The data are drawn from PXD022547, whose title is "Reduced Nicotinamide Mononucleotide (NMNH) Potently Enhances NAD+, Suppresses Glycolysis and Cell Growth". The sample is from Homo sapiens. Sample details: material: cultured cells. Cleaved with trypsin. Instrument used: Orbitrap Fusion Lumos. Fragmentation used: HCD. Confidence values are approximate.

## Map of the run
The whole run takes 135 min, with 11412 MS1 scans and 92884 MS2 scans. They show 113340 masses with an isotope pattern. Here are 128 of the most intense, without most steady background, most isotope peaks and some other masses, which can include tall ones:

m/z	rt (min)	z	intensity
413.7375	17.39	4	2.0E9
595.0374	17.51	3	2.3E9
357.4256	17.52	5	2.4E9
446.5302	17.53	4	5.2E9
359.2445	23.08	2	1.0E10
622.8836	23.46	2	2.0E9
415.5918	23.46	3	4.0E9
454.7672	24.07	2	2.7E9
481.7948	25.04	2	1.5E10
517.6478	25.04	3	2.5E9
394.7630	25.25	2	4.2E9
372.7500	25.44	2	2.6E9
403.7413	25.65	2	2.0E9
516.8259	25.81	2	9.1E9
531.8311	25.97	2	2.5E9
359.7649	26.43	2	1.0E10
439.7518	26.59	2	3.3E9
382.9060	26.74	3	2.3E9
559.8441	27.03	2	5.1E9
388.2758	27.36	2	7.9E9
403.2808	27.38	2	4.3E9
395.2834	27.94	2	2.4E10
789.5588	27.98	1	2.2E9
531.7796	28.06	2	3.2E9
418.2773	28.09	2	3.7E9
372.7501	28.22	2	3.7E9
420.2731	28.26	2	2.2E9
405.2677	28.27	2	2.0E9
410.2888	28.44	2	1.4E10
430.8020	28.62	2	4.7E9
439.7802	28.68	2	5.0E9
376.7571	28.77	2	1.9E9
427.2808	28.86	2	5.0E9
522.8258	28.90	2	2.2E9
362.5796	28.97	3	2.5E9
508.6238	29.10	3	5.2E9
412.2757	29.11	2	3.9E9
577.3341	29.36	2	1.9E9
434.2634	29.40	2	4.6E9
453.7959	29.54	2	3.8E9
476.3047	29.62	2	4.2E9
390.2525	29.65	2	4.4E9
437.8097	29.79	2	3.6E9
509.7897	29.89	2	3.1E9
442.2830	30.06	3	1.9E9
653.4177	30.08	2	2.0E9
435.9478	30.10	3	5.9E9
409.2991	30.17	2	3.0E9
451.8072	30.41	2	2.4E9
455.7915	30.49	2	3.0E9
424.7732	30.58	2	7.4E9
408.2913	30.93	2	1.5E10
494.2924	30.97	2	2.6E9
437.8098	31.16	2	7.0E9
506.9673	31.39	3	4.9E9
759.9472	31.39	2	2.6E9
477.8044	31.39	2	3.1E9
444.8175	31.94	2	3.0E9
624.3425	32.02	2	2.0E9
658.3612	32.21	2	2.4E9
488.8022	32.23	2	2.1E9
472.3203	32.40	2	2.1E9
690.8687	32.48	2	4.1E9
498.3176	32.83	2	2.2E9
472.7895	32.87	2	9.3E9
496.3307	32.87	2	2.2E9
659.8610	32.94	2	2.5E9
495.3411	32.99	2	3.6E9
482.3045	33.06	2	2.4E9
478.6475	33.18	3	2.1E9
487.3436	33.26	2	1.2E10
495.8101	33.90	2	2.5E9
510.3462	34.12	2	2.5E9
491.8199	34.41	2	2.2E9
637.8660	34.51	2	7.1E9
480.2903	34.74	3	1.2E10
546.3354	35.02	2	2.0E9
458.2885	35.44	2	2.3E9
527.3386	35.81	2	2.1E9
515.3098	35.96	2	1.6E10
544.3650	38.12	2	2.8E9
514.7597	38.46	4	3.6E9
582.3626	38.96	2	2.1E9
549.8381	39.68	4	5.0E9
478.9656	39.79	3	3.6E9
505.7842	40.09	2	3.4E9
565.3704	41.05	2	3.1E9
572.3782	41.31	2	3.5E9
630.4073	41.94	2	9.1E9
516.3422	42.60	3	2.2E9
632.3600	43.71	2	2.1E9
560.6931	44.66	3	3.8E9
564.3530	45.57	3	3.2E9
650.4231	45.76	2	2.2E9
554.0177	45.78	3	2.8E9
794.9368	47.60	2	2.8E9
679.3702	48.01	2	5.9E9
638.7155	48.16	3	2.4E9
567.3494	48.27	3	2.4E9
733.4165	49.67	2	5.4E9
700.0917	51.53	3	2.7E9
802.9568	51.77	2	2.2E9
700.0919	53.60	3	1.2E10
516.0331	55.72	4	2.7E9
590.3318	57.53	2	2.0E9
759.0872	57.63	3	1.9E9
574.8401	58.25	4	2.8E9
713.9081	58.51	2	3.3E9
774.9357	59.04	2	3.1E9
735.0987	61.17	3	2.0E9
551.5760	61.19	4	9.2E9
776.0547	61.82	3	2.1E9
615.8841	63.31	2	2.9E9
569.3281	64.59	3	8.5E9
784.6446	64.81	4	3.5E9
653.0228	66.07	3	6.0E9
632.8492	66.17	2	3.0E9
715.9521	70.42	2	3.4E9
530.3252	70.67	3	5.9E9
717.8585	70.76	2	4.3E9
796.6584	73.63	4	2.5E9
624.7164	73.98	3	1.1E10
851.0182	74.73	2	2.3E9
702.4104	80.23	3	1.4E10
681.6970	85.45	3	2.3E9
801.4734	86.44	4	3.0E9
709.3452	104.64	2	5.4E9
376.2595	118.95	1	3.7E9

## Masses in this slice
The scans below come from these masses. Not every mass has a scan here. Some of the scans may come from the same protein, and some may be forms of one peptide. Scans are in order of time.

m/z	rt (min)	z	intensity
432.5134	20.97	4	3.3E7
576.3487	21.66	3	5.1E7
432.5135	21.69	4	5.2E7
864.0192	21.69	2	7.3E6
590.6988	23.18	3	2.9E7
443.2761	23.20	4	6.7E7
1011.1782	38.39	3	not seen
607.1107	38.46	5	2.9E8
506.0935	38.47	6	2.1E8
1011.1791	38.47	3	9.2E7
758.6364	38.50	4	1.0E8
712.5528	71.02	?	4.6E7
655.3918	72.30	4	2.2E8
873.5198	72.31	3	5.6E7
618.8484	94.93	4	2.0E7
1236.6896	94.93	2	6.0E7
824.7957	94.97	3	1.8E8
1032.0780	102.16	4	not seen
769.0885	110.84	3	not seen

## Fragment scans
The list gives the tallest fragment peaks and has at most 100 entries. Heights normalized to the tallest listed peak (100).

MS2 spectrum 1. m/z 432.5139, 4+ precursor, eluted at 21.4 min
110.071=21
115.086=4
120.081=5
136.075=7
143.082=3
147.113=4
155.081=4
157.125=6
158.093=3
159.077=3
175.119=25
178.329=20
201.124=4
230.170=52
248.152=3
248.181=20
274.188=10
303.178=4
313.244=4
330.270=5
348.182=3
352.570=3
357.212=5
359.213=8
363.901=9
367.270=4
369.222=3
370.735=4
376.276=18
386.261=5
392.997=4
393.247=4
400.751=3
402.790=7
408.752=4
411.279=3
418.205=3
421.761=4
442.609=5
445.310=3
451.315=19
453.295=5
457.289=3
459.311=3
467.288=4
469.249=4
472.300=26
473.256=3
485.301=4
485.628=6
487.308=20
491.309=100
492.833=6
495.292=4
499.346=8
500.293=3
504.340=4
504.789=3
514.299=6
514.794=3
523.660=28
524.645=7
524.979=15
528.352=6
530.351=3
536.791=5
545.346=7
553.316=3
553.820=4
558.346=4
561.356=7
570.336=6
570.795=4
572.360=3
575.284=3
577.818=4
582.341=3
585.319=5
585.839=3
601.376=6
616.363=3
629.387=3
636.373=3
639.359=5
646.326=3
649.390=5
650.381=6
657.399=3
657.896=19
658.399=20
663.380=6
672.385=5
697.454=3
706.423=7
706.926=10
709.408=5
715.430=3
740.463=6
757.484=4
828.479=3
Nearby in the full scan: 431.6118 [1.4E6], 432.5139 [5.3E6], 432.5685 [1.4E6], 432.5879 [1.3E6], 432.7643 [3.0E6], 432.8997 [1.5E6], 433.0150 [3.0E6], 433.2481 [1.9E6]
Matched peaks: none
Sequence: unknown

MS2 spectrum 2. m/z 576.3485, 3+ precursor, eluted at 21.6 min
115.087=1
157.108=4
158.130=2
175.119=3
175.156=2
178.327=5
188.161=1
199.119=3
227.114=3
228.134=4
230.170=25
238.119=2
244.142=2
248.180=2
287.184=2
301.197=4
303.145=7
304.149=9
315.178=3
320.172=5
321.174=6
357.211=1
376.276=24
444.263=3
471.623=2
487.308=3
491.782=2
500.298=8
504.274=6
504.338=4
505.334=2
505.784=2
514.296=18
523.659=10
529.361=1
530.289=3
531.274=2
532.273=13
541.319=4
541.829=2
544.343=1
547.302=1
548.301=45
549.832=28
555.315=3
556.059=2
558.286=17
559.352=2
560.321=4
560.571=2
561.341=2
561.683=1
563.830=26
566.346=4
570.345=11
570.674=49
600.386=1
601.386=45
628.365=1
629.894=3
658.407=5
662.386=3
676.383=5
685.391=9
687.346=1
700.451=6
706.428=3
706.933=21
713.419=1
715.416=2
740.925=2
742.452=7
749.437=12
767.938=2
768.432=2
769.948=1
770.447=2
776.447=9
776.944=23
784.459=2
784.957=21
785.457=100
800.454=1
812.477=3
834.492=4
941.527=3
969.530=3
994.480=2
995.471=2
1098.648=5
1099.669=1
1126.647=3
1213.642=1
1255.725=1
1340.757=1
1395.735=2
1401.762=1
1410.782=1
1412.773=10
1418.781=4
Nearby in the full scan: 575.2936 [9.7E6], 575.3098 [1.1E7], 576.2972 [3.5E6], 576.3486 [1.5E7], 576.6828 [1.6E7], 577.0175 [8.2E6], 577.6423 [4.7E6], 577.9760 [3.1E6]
Matched peaks: 376.276: y1; 504.338: y2; 601.386: y3; 301.197: y3++; 700.451: y4; 529.361: y5++; 629.894: y8++; 658.407: y9++; 706.933: y10++; 471.623: y10+++; 742.452: y11++; 244.142: b2; 315.178: b3; 514.296: b9++; 1126.647: b10; 563.830: b10++; 676.383: b12++; 487.308: y2-NH3; 227.114: b2-NH3; 505.784: b9-NH3++; 555.315: b10-NH3++; 287.184: a3; 570.345: precursor-H2O+++; 570.674: precursor-NH3+++; 713.419: PGGGSK[TMT6plex] internal; 230.170: whole tag
Sequence: RSAPGGGSK[TMT6plex]VPQK[TMT6plex] - 99%
Protein: Nucleophosmin (NPM1, P06748)

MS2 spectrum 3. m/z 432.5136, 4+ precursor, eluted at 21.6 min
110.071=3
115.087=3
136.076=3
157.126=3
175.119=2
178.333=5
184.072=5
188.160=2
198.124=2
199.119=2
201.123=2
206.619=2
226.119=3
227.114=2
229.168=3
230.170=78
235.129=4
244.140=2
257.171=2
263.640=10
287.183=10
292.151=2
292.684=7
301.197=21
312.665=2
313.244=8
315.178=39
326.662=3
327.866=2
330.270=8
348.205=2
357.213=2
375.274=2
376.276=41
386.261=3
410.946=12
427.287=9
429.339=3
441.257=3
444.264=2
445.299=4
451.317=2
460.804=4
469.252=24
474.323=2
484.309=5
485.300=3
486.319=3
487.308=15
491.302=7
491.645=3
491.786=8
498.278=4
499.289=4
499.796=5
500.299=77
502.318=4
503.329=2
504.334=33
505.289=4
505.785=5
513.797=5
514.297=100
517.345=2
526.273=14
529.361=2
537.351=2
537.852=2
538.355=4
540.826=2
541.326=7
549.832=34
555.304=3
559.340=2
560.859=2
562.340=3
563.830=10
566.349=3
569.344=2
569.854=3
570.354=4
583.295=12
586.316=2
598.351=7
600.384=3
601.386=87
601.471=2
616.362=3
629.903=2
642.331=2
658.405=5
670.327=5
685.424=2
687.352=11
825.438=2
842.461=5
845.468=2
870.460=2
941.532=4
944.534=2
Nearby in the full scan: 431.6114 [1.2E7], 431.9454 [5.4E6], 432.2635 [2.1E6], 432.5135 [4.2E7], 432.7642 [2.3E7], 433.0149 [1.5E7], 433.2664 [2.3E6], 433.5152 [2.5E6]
Same neutral mass as scan 2, at another charge and at about the same time. Shared peaks include scan 2's b10++, y1, y2, y3, y3++, y5++, y8++ and y9++.
Matched peaks: 376.276: y1; 504.334: y2; 601.386: y3; 301.197: y3++; 529.361: y5++; 629.903: y8++; 658.405: y9++; 244.140: b2; 315.178: b3; 206.619: b4++; 469.252: b5; 235.129: b5++; 526.273: b6; 263.640: b6++; 583.295: b7; 292.151: b7++; 670.327: b8; 514.297: b9++; 563.830: b10++; 487.308: y2-NH3; 292.684: y3-NH3++; 227.114: b2-NH3; 326.662: b8-H2O++; 505.289: b9-H2O++; 505.785: b9-NH3++; 287.183: a3; 441.257: a5; 498.278: a6; 555.304: a7; 642.331: a8; 198.124: PQ-CO internal; 226.119: PQ internal; 427.287: SK[TMT6plex]-H2O internal; 445.299: SK[TMT6plex] internal; 484.309: GSK[TMT6plex]-H2O internal; 502.318: GSK[TMT6plex] internal; 559.340: GGSK[TMT6plex] internal; 230.170: whole tag
Sequence: RSAPGGGSK[TMT6plex]VPQK[TMT6plex] - 99%
Protein: Nucleophosmin (NPM1, P06748)

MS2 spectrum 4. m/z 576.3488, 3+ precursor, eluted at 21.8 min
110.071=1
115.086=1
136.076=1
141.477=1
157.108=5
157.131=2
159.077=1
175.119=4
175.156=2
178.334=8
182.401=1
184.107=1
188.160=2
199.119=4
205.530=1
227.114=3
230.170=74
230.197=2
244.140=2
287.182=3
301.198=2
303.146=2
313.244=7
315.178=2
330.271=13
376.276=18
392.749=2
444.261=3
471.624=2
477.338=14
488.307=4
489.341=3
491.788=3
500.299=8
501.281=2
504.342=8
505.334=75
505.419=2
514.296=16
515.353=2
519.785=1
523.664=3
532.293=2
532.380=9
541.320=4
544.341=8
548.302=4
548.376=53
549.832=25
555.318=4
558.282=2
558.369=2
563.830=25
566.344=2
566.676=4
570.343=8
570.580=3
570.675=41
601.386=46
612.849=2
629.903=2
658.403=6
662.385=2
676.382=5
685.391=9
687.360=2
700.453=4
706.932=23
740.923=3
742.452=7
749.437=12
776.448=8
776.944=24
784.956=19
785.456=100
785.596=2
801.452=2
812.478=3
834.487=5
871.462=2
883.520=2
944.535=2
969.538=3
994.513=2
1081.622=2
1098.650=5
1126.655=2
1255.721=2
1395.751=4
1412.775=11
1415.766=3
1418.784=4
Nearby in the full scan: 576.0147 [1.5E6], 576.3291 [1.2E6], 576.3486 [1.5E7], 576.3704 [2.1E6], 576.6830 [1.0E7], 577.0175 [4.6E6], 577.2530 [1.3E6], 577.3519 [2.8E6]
The same neutral mass as scan 3, in a different charge state and at about the same time. The peaks in common include that scan's b3, b9++, b10++, y1, y3, y3++, y8++ and y9++.
Matched peaks: 376.276: y1; 601.386: y3; 301.198: y3++; 700.453: y4; 629.903: y8++; 658.403: y9++; 706.932: y10++; 471.624: y10+++; 742.452: y11++; 244.140: b2; 315.178: b3; 514.296: b9++; 1126.655: b10; 563.830: b10++; 676.382: b12++; 227.114: b2-NH3; 555.318: b10-NH3++; 287.182: a3; 570.343: precursor-H2O+++; 570.675: precursor-NH3+++; 230.170: whole tag
Sequence: RSAPGGGSK[TMT6plex]VPQK[TMT6plex] - 99%
Protein: Nucleophosmin (NPM1, P06748)

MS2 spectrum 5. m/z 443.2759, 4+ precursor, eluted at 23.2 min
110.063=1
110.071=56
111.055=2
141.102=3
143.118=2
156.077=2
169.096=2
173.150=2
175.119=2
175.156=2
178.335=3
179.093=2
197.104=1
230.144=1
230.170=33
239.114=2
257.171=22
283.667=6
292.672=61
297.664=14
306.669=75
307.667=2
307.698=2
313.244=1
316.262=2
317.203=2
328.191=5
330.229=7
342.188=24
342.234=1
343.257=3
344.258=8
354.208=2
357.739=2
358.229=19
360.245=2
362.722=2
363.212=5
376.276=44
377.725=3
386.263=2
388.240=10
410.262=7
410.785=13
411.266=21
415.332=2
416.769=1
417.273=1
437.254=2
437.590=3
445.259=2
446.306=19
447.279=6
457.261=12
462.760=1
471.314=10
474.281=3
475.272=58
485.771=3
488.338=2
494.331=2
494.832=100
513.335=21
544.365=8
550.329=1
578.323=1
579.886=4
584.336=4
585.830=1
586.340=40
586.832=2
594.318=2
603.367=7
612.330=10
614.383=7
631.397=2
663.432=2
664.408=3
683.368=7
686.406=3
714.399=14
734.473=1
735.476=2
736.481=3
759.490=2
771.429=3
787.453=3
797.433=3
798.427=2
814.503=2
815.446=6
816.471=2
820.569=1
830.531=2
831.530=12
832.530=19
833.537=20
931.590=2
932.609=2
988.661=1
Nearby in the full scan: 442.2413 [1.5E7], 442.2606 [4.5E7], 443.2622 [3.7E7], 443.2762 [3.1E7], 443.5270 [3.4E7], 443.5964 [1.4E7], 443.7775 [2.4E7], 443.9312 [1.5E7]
Matched peaks: 376.276: y1; 820.569: y3; 410.785: y3++; 446.306: y4++; 988.661: y5; 494.832: y5++; 544.365: y6++; 579.886: y7++; 317.203: b1; 388.240: b2; 475.272: b3; 612.330: b4; 306.669: b4++; 683.368: b5; 342.188: b5++; 457.261: b3-H2O; 594.318: b4-H2O; 297.664: b4-H2O++; 360.245: a2; 447.279: a3; 584.336: a4; 141.102: PA-CO internal; 169.096: PA internal; 110.071: imm H; 230.170: whole tag
Sequence: [TMT6plex]-SASHAVPASK[TMT6plex]K[TMT6plex] - 99%
Protein: Optic atrophy 3 protein (OPA3, Q9H6K4)

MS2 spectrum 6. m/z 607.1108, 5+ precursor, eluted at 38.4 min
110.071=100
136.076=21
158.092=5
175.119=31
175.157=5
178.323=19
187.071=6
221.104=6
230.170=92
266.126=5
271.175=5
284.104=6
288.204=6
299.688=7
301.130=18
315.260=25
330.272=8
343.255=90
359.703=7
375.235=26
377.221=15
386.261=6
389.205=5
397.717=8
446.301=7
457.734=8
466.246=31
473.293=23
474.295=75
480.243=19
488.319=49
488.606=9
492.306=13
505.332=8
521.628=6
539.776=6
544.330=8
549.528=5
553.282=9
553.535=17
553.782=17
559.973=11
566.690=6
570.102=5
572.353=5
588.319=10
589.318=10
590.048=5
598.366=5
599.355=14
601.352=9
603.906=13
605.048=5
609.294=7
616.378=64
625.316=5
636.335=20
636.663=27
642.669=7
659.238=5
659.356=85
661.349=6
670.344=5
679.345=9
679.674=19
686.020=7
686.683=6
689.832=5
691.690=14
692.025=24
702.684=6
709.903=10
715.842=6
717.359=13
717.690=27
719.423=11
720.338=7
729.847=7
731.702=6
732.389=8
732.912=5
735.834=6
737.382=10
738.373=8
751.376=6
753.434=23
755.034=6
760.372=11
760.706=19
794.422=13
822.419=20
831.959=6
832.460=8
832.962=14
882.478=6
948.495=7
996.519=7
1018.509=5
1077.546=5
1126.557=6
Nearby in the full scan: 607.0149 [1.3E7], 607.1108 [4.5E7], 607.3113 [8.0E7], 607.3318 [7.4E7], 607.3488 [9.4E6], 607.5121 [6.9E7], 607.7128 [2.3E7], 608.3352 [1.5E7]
Matched peaks: 175.119: y1; 288.204: y2; 375.235: y3; 488.319: y4; 616.378: y5; 753.434: y6; 377.221: y6++; 882.478: y7; 996.519: y8; 642.669: y14+++; 691.690: y15+++; 737.382: y16+++; 187.071: b2; 544.330: b3; 659.356: b4; 822.419: b5; 480.243: b6++; 553.782: b7++; 488.606: b8+++; 521.628: b9+++; 559.973: b10+++; 636.335: b12+++; 1018.509: b13++; 679.345: b13+++; 717.359: b14+++; 760.372: b15+++; 158.092: y1-NH3; 271.175: y2-NH3; 598.366: y5-H2O; 599.355: y5-NH3; 299.688: y5-H2O++; 794.422: a5; 266.126: HQ internal; 301.130: YH internal; 473.293: DK[TMT6plex] internal; 505.332: FK[TMT6plex] internal; 588.319: DK[TMT6plex]D internal; 110.071: imm H; 136.076: imm Y; 230.170: whole tag; 636.663: b12+++ isotope; 679.674: b13+++ isotope; 692.025: y15+++ isotope; 717.690: b14+++ isotope; 760.706: b15+++ isotope
Sequence: ADK[TMT6plex]DYHFK[TMT6plex]VDNDENEHQLSLR - 99%
Protein: Nucleophosmin (NPM1, P06748)

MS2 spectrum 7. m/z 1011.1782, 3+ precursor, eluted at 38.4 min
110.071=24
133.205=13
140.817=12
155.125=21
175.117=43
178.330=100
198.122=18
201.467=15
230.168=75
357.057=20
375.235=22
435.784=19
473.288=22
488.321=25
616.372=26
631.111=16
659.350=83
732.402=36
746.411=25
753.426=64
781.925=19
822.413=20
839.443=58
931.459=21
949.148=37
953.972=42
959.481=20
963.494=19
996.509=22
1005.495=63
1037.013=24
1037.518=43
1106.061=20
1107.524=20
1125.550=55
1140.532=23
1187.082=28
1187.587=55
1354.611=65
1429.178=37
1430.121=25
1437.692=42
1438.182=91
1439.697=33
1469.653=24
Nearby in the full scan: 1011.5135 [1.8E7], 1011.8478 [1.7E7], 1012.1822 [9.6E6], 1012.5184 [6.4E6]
The same neutral mass as scan 6, at another charge and at about the same time. Shared peaks include that scan's b4, b5, y1, y3, y4, y5, y6 and y8.
Matched peaks: 175.117: y1; 375.235: y3; 488.321: y4; 616.372: y5; 753.426: y6; 996.509: y8; 1125.550: y9; 1354.611: y11; 1469.653: y12; 963.494: y14++; 1037.013: y15++; 1187.082: y17++; 949.148: y19+++; 659.350: b4; 822.413: b5; 959.481: b6; 732.402: b8++; 781.925: b9++; 839.443: b10++; 953.972: b12++; 1429.178: b20++; 1107.524: y9-H2O; 1005.495: precursor-NH3+++; 473.288: DK[TMT6plex] internal; 110.071: imm H; 230.168: whole tag; 1037.518: y15++ isotope; 1187.587: y17++ isotope
Sequence: ADK[TMT6plex]DYHFK[TMT6plex]VDNDENEHQLSLR - 99%
Protein: Nucleophosmin (NPM1, P06748)

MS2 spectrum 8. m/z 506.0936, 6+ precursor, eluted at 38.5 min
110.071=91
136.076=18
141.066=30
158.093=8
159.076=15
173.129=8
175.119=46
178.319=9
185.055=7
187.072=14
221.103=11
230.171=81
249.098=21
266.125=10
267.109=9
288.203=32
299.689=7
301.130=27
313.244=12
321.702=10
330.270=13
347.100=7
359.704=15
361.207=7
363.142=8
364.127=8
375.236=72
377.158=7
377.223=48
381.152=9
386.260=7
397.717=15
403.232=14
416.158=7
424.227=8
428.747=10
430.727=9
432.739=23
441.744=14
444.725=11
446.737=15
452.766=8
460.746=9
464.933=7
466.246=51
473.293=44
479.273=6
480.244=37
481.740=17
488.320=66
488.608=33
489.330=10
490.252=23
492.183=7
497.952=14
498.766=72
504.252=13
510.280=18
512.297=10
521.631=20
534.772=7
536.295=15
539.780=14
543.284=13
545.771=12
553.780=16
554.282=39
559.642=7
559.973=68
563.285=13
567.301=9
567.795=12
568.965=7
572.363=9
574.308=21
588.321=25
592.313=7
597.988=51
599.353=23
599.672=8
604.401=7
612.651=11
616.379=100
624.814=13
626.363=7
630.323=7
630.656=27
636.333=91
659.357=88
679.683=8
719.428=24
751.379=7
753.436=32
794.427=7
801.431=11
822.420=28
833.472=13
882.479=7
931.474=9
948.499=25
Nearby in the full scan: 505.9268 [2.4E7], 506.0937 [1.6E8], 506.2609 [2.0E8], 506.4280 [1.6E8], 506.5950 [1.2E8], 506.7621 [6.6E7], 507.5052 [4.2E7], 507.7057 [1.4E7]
The same neutral mass as scan 6, in a different charge state and at about the same time. Shared peaks include that scan's y1, y2, y3, y4, y5, y6, y6++ and y7.
Matched peaks: 175.119: y1; 288.203: y2; 375.236: y3; 488.320: y4; 616.379: y5; 753.436: y6; 377.223: y6++; 882.479: y7; 441.744: y7++; 498.766: y8++; 563.285: y9++; 187.072: b2; 659.357: b4; 822.420: b5; 480.244: b6++; 553.780: b7++; 488.608: b8+++; 521.631: b9+++; 559.973: b10+++; 597.988: b11+++; 636.333: b12+++; 158.093: y1-NH3; 599.353: y5-NH3; 299.689: y5-H2O++; 432.739: y7-H2O++; 490.252: y8-NH3++; 554.282: y9-H2O++; 159.076: a2; 794.427: a5; 249.098: EH-H2O internal; 266.125: HQ internal; 267.109: EH internal; 301.130: YH internal; 363.142: NEH-H2O internal; 381.152: NEH internal; 416.158: DYH internal; 473.293: DK[TMT6plex] internal; 572.363: K[TMT6plex]VD internal; 588.321: DK[TMT6plex]D internal; 604.401: FK[TMT6plex]V internal; 719.428: FK[TMT6plex]VD internal; 751.379: DK[TMT6plex]DY internal; 110.071: imm H; 136.076: imm Y; 230.171: whole tag
Sequence: ADK[TMT6plex]DYHFK[TMT6plex]VDNDENEHQLSLR - 99%
Protein: Nucleophosmin (NPM1, P06748)

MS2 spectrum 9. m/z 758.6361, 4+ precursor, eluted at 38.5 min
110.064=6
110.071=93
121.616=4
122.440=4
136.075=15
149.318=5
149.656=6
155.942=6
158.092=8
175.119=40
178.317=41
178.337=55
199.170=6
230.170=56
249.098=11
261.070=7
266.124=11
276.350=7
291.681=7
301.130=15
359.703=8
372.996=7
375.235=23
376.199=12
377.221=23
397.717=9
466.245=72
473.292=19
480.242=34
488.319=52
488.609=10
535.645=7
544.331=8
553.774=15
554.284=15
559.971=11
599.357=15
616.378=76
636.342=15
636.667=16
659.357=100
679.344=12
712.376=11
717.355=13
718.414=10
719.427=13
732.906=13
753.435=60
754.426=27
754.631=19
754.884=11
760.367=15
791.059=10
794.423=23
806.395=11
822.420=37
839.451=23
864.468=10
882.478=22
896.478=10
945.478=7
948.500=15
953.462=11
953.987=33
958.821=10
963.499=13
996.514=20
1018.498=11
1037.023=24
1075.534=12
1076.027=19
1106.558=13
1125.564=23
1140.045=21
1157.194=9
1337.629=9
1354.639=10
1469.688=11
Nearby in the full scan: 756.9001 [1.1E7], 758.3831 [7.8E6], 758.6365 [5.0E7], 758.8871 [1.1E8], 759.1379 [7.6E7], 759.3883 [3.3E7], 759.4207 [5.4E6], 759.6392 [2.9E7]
The same neutral mass as scan 6, at another charge and at about the same time. Shared peaks include scan 6's y1, y3, y4, y5, y6, y6++, y7 and y8.
Matched peaks: 175.119: y1; 375.235: y3; 488.319: y4; 616.378: y5; 753.435: y6; 377.221: y6++; 882.478: y7; 996.514: y8; 1125.564: y9; 1354.639: y11; 963.499: y14++; 1037.023: y15++; 544.331: b3; 659.357: b4; 822.420: b5; 480.242: b6++; 1106.558: b7; 553.774: b7++; 488.609: b8+++; 839.451: b10++; 559.971: b10+++; 896.478: b11++; 953.987: b12++; 1018.498: b13++; 679.344: b13+++; 1075.534: b14++; 717.355: b14+++; 1140.045: b15++; 760.367: b15+++; 158.092: y1-NH3; 599.357: y5-NH3; 864.468: y7-H2O; 554.284: y9-H2O++; 945.478: b12-NH3++; 794.423: a5; 266.124: HQ internal; 301.130: YH internal; 473.292: DK[TMT6plex] internal; 719.427: FK[TMT6plex]VD internal; 110.071: imm H; 136.075: imm Y; 230.170: whole tag; 1076.027: b14++ isotope
Sequence: ADK[TMT6plex]DYHFK[TMT6plex]VDNDENEHQLSLR - 99%
Protein: Nucleophosmin (NPM1, P06748)

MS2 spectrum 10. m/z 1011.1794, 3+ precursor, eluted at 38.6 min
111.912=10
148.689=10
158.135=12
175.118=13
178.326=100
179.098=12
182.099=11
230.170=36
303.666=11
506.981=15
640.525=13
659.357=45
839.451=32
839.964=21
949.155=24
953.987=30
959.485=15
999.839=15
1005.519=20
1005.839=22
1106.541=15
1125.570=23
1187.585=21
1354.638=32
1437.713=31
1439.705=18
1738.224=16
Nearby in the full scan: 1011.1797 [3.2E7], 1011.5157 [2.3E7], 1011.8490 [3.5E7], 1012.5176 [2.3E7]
Same neutral mass as scan 9, at another charge and at about the same time. The peaks in common include that scan's b4, b7, b10++, b12++, y1, y9 and y11.
Matched peaks: 175.118: y1; 1125.570: y9; 1354.638: y11; 949.155: y19+++; 659.357: b4; 959.485: b6; 1106.541: b7; 839.451: b10++; 953.987: b12++; 1005.519: precursor-NH3+++; 230.170: whole tag
Sequence: ADK[TMT6plex]DYHFK[TMT6plex]VDNDENEHQLSLR - 90%
Protein: Nucleophosmin (NPM1, P06748)

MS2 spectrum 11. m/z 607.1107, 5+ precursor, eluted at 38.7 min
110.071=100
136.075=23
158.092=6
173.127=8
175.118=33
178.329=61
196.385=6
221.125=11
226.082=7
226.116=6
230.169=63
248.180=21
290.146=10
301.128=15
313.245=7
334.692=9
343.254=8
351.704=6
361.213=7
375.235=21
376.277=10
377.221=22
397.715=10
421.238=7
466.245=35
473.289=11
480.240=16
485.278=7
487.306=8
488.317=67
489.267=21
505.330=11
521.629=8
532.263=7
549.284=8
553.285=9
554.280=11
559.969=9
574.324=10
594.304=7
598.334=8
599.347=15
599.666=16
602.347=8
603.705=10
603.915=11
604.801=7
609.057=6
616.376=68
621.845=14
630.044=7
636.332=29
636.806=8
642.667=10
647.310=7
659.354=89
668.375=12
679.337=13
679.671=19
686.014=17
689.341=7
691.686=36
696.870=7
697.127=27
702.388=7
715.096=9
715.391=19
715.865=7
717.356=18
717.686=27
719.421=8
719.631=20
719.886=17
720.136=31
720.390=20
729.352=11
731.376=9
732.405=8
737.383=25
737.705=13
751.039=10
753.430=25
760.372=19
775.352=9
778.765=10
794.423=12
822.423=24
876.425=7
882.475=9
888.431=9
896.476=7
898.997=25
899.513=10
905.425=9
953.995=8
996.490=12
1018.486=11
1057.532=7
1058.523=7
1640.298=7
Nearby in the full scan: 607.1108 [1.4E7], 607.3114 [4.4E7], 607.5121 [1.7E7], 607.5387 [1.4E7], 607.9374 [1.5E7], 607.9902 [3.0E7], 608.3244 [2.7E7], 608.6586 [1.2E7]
The same precursor as scan 6 and at about the same time. Recurring here: scan 6's y4, y5, y6, y6++, y7, y14+++, y15+++ and y16+++.
Matched peaks: 175.118: y1; 375.235: y3; 488.317: y4; 616.376: y5; 753.430: y6; 377.221: y6++; 882.475: y7; 642.667: y14+++; 691.686: y15+++; 737.383: y16+++; 659.354: b4; 822.423: b5; 480.240: b6++; 732.405: b8++; 521.629: b9+++; 559.969: b10+++; 896.476: b11++; 953.995: b12++; 636.332: b12+++; 679.337: b13+++; 717.356: b14+++; 760.372: b15+++; 158.092: y1-NH3; 599.347: y5-NH3; 554.280: y9-H2O++; 794.423: a5; 603.705: precursor-NH3^5; 301.128: YH internal; 473.289: DK[TMT6plex] internal; 505.330: FK[TMT6plex] internal; 110.071: imm H; 136.075: imm Y; 230.169: whole tag; 679.671: b13+++ isotope; 717.686: b14+++ isotope
Sequence: ADK[TMT6plex]DYHFK[TMT6plex]VDNDENEHQLSLR - 99%
Protein: Nucleophosmin (NPM1, P06748)

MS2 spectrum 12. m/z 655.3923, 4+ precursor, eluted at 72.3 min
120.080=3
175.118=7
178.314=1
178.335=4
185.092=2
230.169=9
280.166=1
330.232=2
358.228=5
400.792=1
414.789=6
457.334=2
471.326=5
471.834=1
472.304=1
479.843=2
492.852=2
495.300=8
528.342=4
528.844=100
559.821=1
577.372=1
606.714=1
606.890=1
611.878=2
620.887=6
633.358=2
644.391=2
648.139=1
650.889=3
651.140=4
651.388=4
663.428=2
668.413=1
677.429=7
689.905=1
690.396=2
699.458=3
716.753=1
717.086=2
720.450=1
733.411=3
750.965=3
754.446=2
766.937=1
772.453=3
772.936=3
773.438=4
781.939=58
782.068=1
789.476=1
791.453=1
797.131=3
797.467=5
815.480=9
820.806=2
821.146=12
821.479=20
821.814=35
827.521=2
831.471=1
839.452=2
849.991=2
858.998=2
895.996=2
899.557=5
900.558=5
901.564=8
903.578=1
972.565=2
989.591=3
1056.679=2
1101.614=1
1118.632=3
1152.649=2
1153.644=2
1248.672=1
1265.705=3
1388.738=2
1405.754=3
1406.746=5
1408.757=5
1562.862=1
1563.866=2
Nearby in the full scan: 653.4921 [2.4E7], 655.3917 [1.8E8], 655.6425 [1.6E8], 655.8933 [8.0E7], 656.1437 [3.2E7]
Matched peaks: 175.118: y1; 789.476: y4; 989.591: y6; 495.300: y6++; 1118.632: y7; 559.821: y7++; 1265.705: y8; 633.358: y8++; 689.905: y9++; 733.411: y10++; 1562.862: y11; 781.939: y11++; 839.452: y12++; 895.996: y13++; 716.753: y14+++; 754.446: y15+++; 358.228: b1; 414.789: b3++; 471.326: b4++; 1056.679: b5; 528.844: b5++; 577.372: b6++; 620.887: b7++; 677.429: b8++; 750.965: b9++; 815.480: b10++; 858.998: b11++; 644.391: y3-NH3; 772.453: y4-NH3; 972.565: y6-NH3; 1101.614: y7-NH3; 1248.672: y8-NH3; 772.936: y11-H2O++; 611.878: b7-H2O++; 849.991: b11-H2O++; 330.232: a1; 650.889: precursor-H2O++++; 651.140: precursor-NH3++++; 185.092: PS internal; 699.458: LK[TMT6plex]LD internal; 120.080: imm F; 230.169: whole tag; 651.388: precursor-NH3++++ isotope; 717.086: y14+++ isotope; 773.438: y11-H2O++ isotope; 1563.866: y11 isotope
Sequence: [TMT6plex]-QLK[TMT6plex]LDPSIFESLQK[TMT6plex]ER - 99%
Protein: RuvB-like 1 (RUVBL1, Q9Y265)

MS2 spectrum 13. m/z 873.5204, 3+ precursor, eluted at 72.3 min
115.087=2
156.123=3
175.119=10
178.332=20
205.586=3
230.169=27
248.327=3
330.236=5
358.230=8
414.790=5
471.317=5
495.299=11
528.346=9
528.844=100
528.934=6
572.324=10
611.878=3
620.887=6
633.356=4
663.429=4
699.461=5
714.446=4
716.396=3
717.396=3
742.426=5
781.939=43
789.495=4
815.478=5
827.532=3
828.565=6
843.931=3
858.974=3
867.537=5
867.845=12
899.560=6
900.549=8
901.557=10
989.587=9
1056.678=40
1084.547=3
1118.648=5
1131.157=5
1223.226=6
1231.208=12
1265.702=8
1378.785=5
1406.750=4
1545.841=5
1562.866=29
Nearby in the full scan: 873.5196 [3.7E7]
The same neutral mass as scan 12, in a different charge state and at about the same time. Recurring here: scan 12's y1, y6, y6++, y7, y8, y8++, y11 and y11++.
Matched peaks: 175.119: y1; 989.587: y6; 495.299: y6++; 1118.648: y7; 1265.702: y8; 633.356: y8++; 1378.785: y9; 1562.866: y11; 781.939: y11++; 1131.157: y15++; 358.230: b1; 471.317: b2; 828.565: b3; 414.790: b3++; 1056.678: b5; 528.844: b5++; 620.887: b7++; 815.478: b10++; 1545.841: y11-NH3; 611.878: b7-H2O++; 330.236: a1; 867.845: precursor-NH3+++; 699.461: LK[TMT6plex]LD internal; 230.169: whole tag
Sequence: [TMT6plex]-QLK[TMT6plex]LDPSIFESLQK[TMT6plex]ER - 99%
Protein: RuvB-like 1 (RUVBL1, Q9Y265)

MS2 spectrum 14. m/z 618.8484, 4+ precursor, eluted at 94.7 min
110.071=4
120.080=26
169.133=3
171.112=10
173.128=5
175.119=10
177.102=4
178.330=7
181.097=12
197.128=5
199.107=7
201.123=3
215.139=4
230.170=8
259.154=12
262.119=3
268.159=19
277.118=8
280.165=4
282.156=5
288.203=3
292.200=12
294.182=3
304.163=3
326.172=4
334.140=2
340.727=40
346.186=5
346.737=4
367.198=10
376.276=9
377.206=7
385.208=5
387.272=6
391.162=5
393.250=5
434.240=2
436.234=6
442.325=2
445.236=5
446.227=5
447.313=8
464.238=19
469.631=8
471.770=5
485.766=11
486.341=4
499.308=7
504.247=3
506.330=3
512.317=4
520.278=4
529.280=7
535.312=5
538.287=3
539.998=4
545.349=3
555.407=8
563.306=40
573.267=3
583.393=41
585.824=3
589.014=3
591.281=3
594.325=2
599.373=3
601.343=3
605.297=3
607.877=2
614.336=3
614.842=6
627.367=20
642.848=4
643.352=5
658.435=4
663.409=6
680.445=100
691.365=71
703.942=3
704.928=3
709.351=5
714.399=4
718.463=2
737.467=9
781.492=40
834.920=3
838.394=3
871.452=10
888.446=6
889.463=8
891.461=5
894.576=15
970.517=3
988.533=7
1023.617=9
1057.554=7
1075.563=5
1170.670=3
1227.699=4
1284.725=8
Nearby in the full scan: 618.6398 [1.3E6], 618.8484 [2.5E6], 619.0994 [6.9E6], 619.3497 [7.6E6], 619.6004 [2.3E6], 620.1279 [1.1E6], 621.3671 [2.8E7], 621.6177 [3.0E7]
Matched peaks: 175.119: y1; 288.203: y2; 387.272: y3; 486.341: y4; 583.393: y5; 292.200: y5++; 680.445: y6; 340.727: y6++; 781.492: y7; 894.576: y8; 1023.617: y9; 512.317: y9++; 1227.699: y11; 1284.725: y12; 377.206: b1; 464.238: b2; 563.306: b3; 691.365: b4; 889.463: b6; 988.533: b7; 1075.563: b8; 446.227: b2-H2O; 499.308: b3-CH4SO; 627.367: b4-CH4SO; 871.452: b6-H2O; 970.517: b7-H2O; 1057.554: b8-H2O; 535.312: a3; 169.133: PV-CO internal; 171.112: LG internal; 173.128: TV-CO internal; 181.097: PT-H2O internal; 197.128: PV internal; 199.107: PT internal; 201.123: TV internal; 215.139: IT internal; 262.119: GGF internal; 277.118: FE internal; 294.182: PPV internal; 334.140: GFE internal; 385.208: PTVS internal; 391.162: GGFE internal; 393.250: PPVV internal; 506.330: PPVVL internal; 120.080: imm F; 230.170: whole tag
Sequence: [TMT6plex]-M[Oxidation]SVQPTVSLGGFEITPPVVLR - 99%
Protein: Nucleophosmin (NPM1, P06748)

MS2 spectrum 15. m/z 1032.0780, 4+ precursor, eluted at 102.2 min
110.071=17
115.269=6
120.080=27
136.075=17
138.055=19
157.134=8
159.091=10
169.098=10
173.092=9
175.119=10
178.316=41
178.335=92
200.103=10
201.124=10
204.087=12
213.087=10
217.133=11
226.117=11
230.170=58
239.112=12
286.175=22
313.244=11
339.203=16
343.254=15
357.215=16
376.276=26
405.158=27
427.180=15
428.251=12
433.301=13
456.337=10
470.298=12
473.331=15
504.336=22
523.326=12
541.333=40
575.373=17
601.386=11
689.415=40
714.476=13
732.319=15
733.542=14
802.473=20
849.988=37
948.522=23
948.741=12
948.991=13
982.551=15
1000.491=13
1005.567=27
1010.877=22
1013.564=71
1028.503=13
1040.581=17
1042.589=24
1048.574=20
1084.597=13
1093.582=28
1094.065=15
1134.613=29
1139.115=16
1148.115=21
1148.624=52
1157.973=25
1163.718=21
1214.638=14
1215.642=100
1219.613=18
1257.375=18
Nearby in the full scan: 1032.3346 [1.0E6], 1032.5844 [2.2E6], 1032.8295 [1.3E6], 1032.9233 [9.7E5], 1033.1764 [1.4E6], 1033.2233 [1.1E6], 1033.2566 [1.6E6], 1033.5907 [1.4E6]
Matched peaks: 376.276: y1; 733.542: y2; 1163.718: y6; 849.988: y11++; 1013.564: y14++; 1093.582: y15++; 1215.642: y17++; 1010.877: y21+++; 1048.574: y22+++; 1157.973: y25+++; 173.092: b2; 286.175: b3; 357.215: b4; 470.298: b5; 541.333: b6; 982.551: b10; 1084.597: y15-H2O++; 339.203: b4-H2O; 523.326: b6-H2O; 405.158: PFC[Carbamidomethyl] internal; 601.386: GSK[TMT6plex]V internal; 732.319: PFC[Carbamidomethyl]PMV internal; 120.080: imm F; 136.075: imm Y; 230.170: whole tag
Sequence: TALALAIAQELGSK[TMT6plex]VPFC[Carbamidomethyl]PMVGSEVYSTEIK[TMT6plex]K[TMT6plex] - 90%
Protein: RuvB-like 1 (RUVBL1, Q9Y265)

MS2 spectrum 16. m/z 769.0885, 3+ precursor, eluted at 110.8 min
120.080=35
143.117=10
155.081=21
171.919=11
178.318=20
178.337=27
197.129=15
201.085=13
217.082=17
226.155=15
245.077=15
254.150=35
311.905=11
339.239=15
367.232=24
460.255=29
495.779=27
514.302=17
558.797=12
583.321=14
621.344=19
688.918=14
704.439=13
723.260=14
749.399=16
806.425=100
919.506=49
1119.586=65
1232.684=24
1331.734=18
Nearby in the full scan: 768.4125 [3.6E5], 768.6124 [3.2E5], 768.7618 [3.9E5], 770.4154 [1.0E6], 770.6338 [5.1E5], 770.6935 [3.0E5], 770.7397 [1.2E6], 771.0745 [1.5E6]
Matched peaks: 621.344: b3; 749.399: b4; 806.425: b5; 919.506: b6; 1119.586: b8; 1232.684: b9; 1331.734: b10; 155.081: PG internal; 197.129: VP internal; 201.085: AE internal; 217.082: DE-CO internal; 245.077: DE internal; 254.150: VPG internal; 367.232: LVPG internal; 514.302: PGVLF internal; 120.080: imm F
Sequence: [TMT6plex]-YIDQGIAELVPGVLFVDEV - 90%
Protein: RuvB-like 1 (RUVBL1, Q9Y265)

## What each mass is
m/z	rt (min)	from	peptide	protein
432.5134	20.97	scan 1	unknown	-
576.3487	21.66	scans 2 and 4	RSAPGGGSK[TMT6plex]VPQK[TMT6plex]	NPM1
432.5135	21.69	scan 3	RSAPGGGSK[TMT6plex]VPQK[TMT6plex]	NPM1
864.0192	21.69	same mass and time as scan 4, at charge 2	RSAPGGGSK[TMT6plex]VPQK[TMT6plex]	NPM1
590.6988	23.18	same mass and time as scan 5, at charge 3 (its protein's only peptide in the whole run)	[TMT6plex]-SASHAVPASK[TMT6plex]K[TMT6plex]	OPA3 (rests on one peptide)
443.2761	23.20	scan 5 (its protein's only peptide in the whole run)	[TMT6plex]-SASHAVPASK[TMT6plex]K[TMT6plex]	OPA3 (rests on one peptide)
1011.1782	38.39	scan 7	ADK[TMT6plex]DYHFK[TMT6plex]VDNDENEHQLSLR	NPM1
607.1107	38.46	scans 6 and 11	ADK[TMT6plex]DYHFK[TMT6plex]VDNDENEHQLSLR	NPM1
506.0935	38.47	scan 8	ADK[TMT6plex]DYHFK[TMT6plex]VDNDENEHQLSLR	NPM1
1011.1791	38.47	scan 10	ADK[TMT6plex]DYHFK[TMT6plex]VDNDENEHQLSLR	NPM1
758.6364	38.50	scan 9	ADK[TMT6plex]DYHFK[TMT6plex]VDNDENEHQLSLR	NPM1
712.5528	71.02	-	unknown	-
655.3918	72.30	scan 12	[TMT6plex]-QLK[TMT6plex]LDPSIFESLQK[TMT6plex]ER	RUVBL1
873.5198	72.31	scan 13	[TMT6plex]-QLK[TMT6plex]LDPSIFESLQK[TMT6plex]ER	RUVBL1
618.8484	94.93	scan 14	[TMT6plex]-M[Oxidation]SVQPTVSLGGFEITPPVVLR	NPM1
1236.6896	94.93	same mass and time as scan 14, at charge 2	[TMT6plex]-M[Oxidation]SVQPTVSLGGFEITPPVVLR	NPM1
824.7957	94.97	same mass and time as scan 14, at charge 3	[TMT6plex]-M[Oxidation]SVQPTVSLGGFEITPPVVLR	NPM1
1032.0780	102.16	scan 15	TALALAIAQELGSK[TMT6plex]VPFC[Carbamidomethyl]PMVGSEVYSTEIK[TMT6plex]K[TMT6plex]	RUVBL1
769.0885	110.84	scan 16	[TMT6plex]-YIDQGIAELVPGVLFVDEV	RUVBL1

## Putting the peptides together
- Scans 2, 3, 4, 6, 7, 8, 9, 10, 11 and 14: 3 peptides of Nucleophosmin (NPM1, P06748). These scans cover residues 25-45, 81-101 and 142-154 of its 294 residues.
- Scans 12, 13, 15 and 16: 3 peptides of RuvB-like 1 (RUVBL1, Q9Y265). These scans cover residues 77-108, 169-184 and 286-304 of its 456 residues.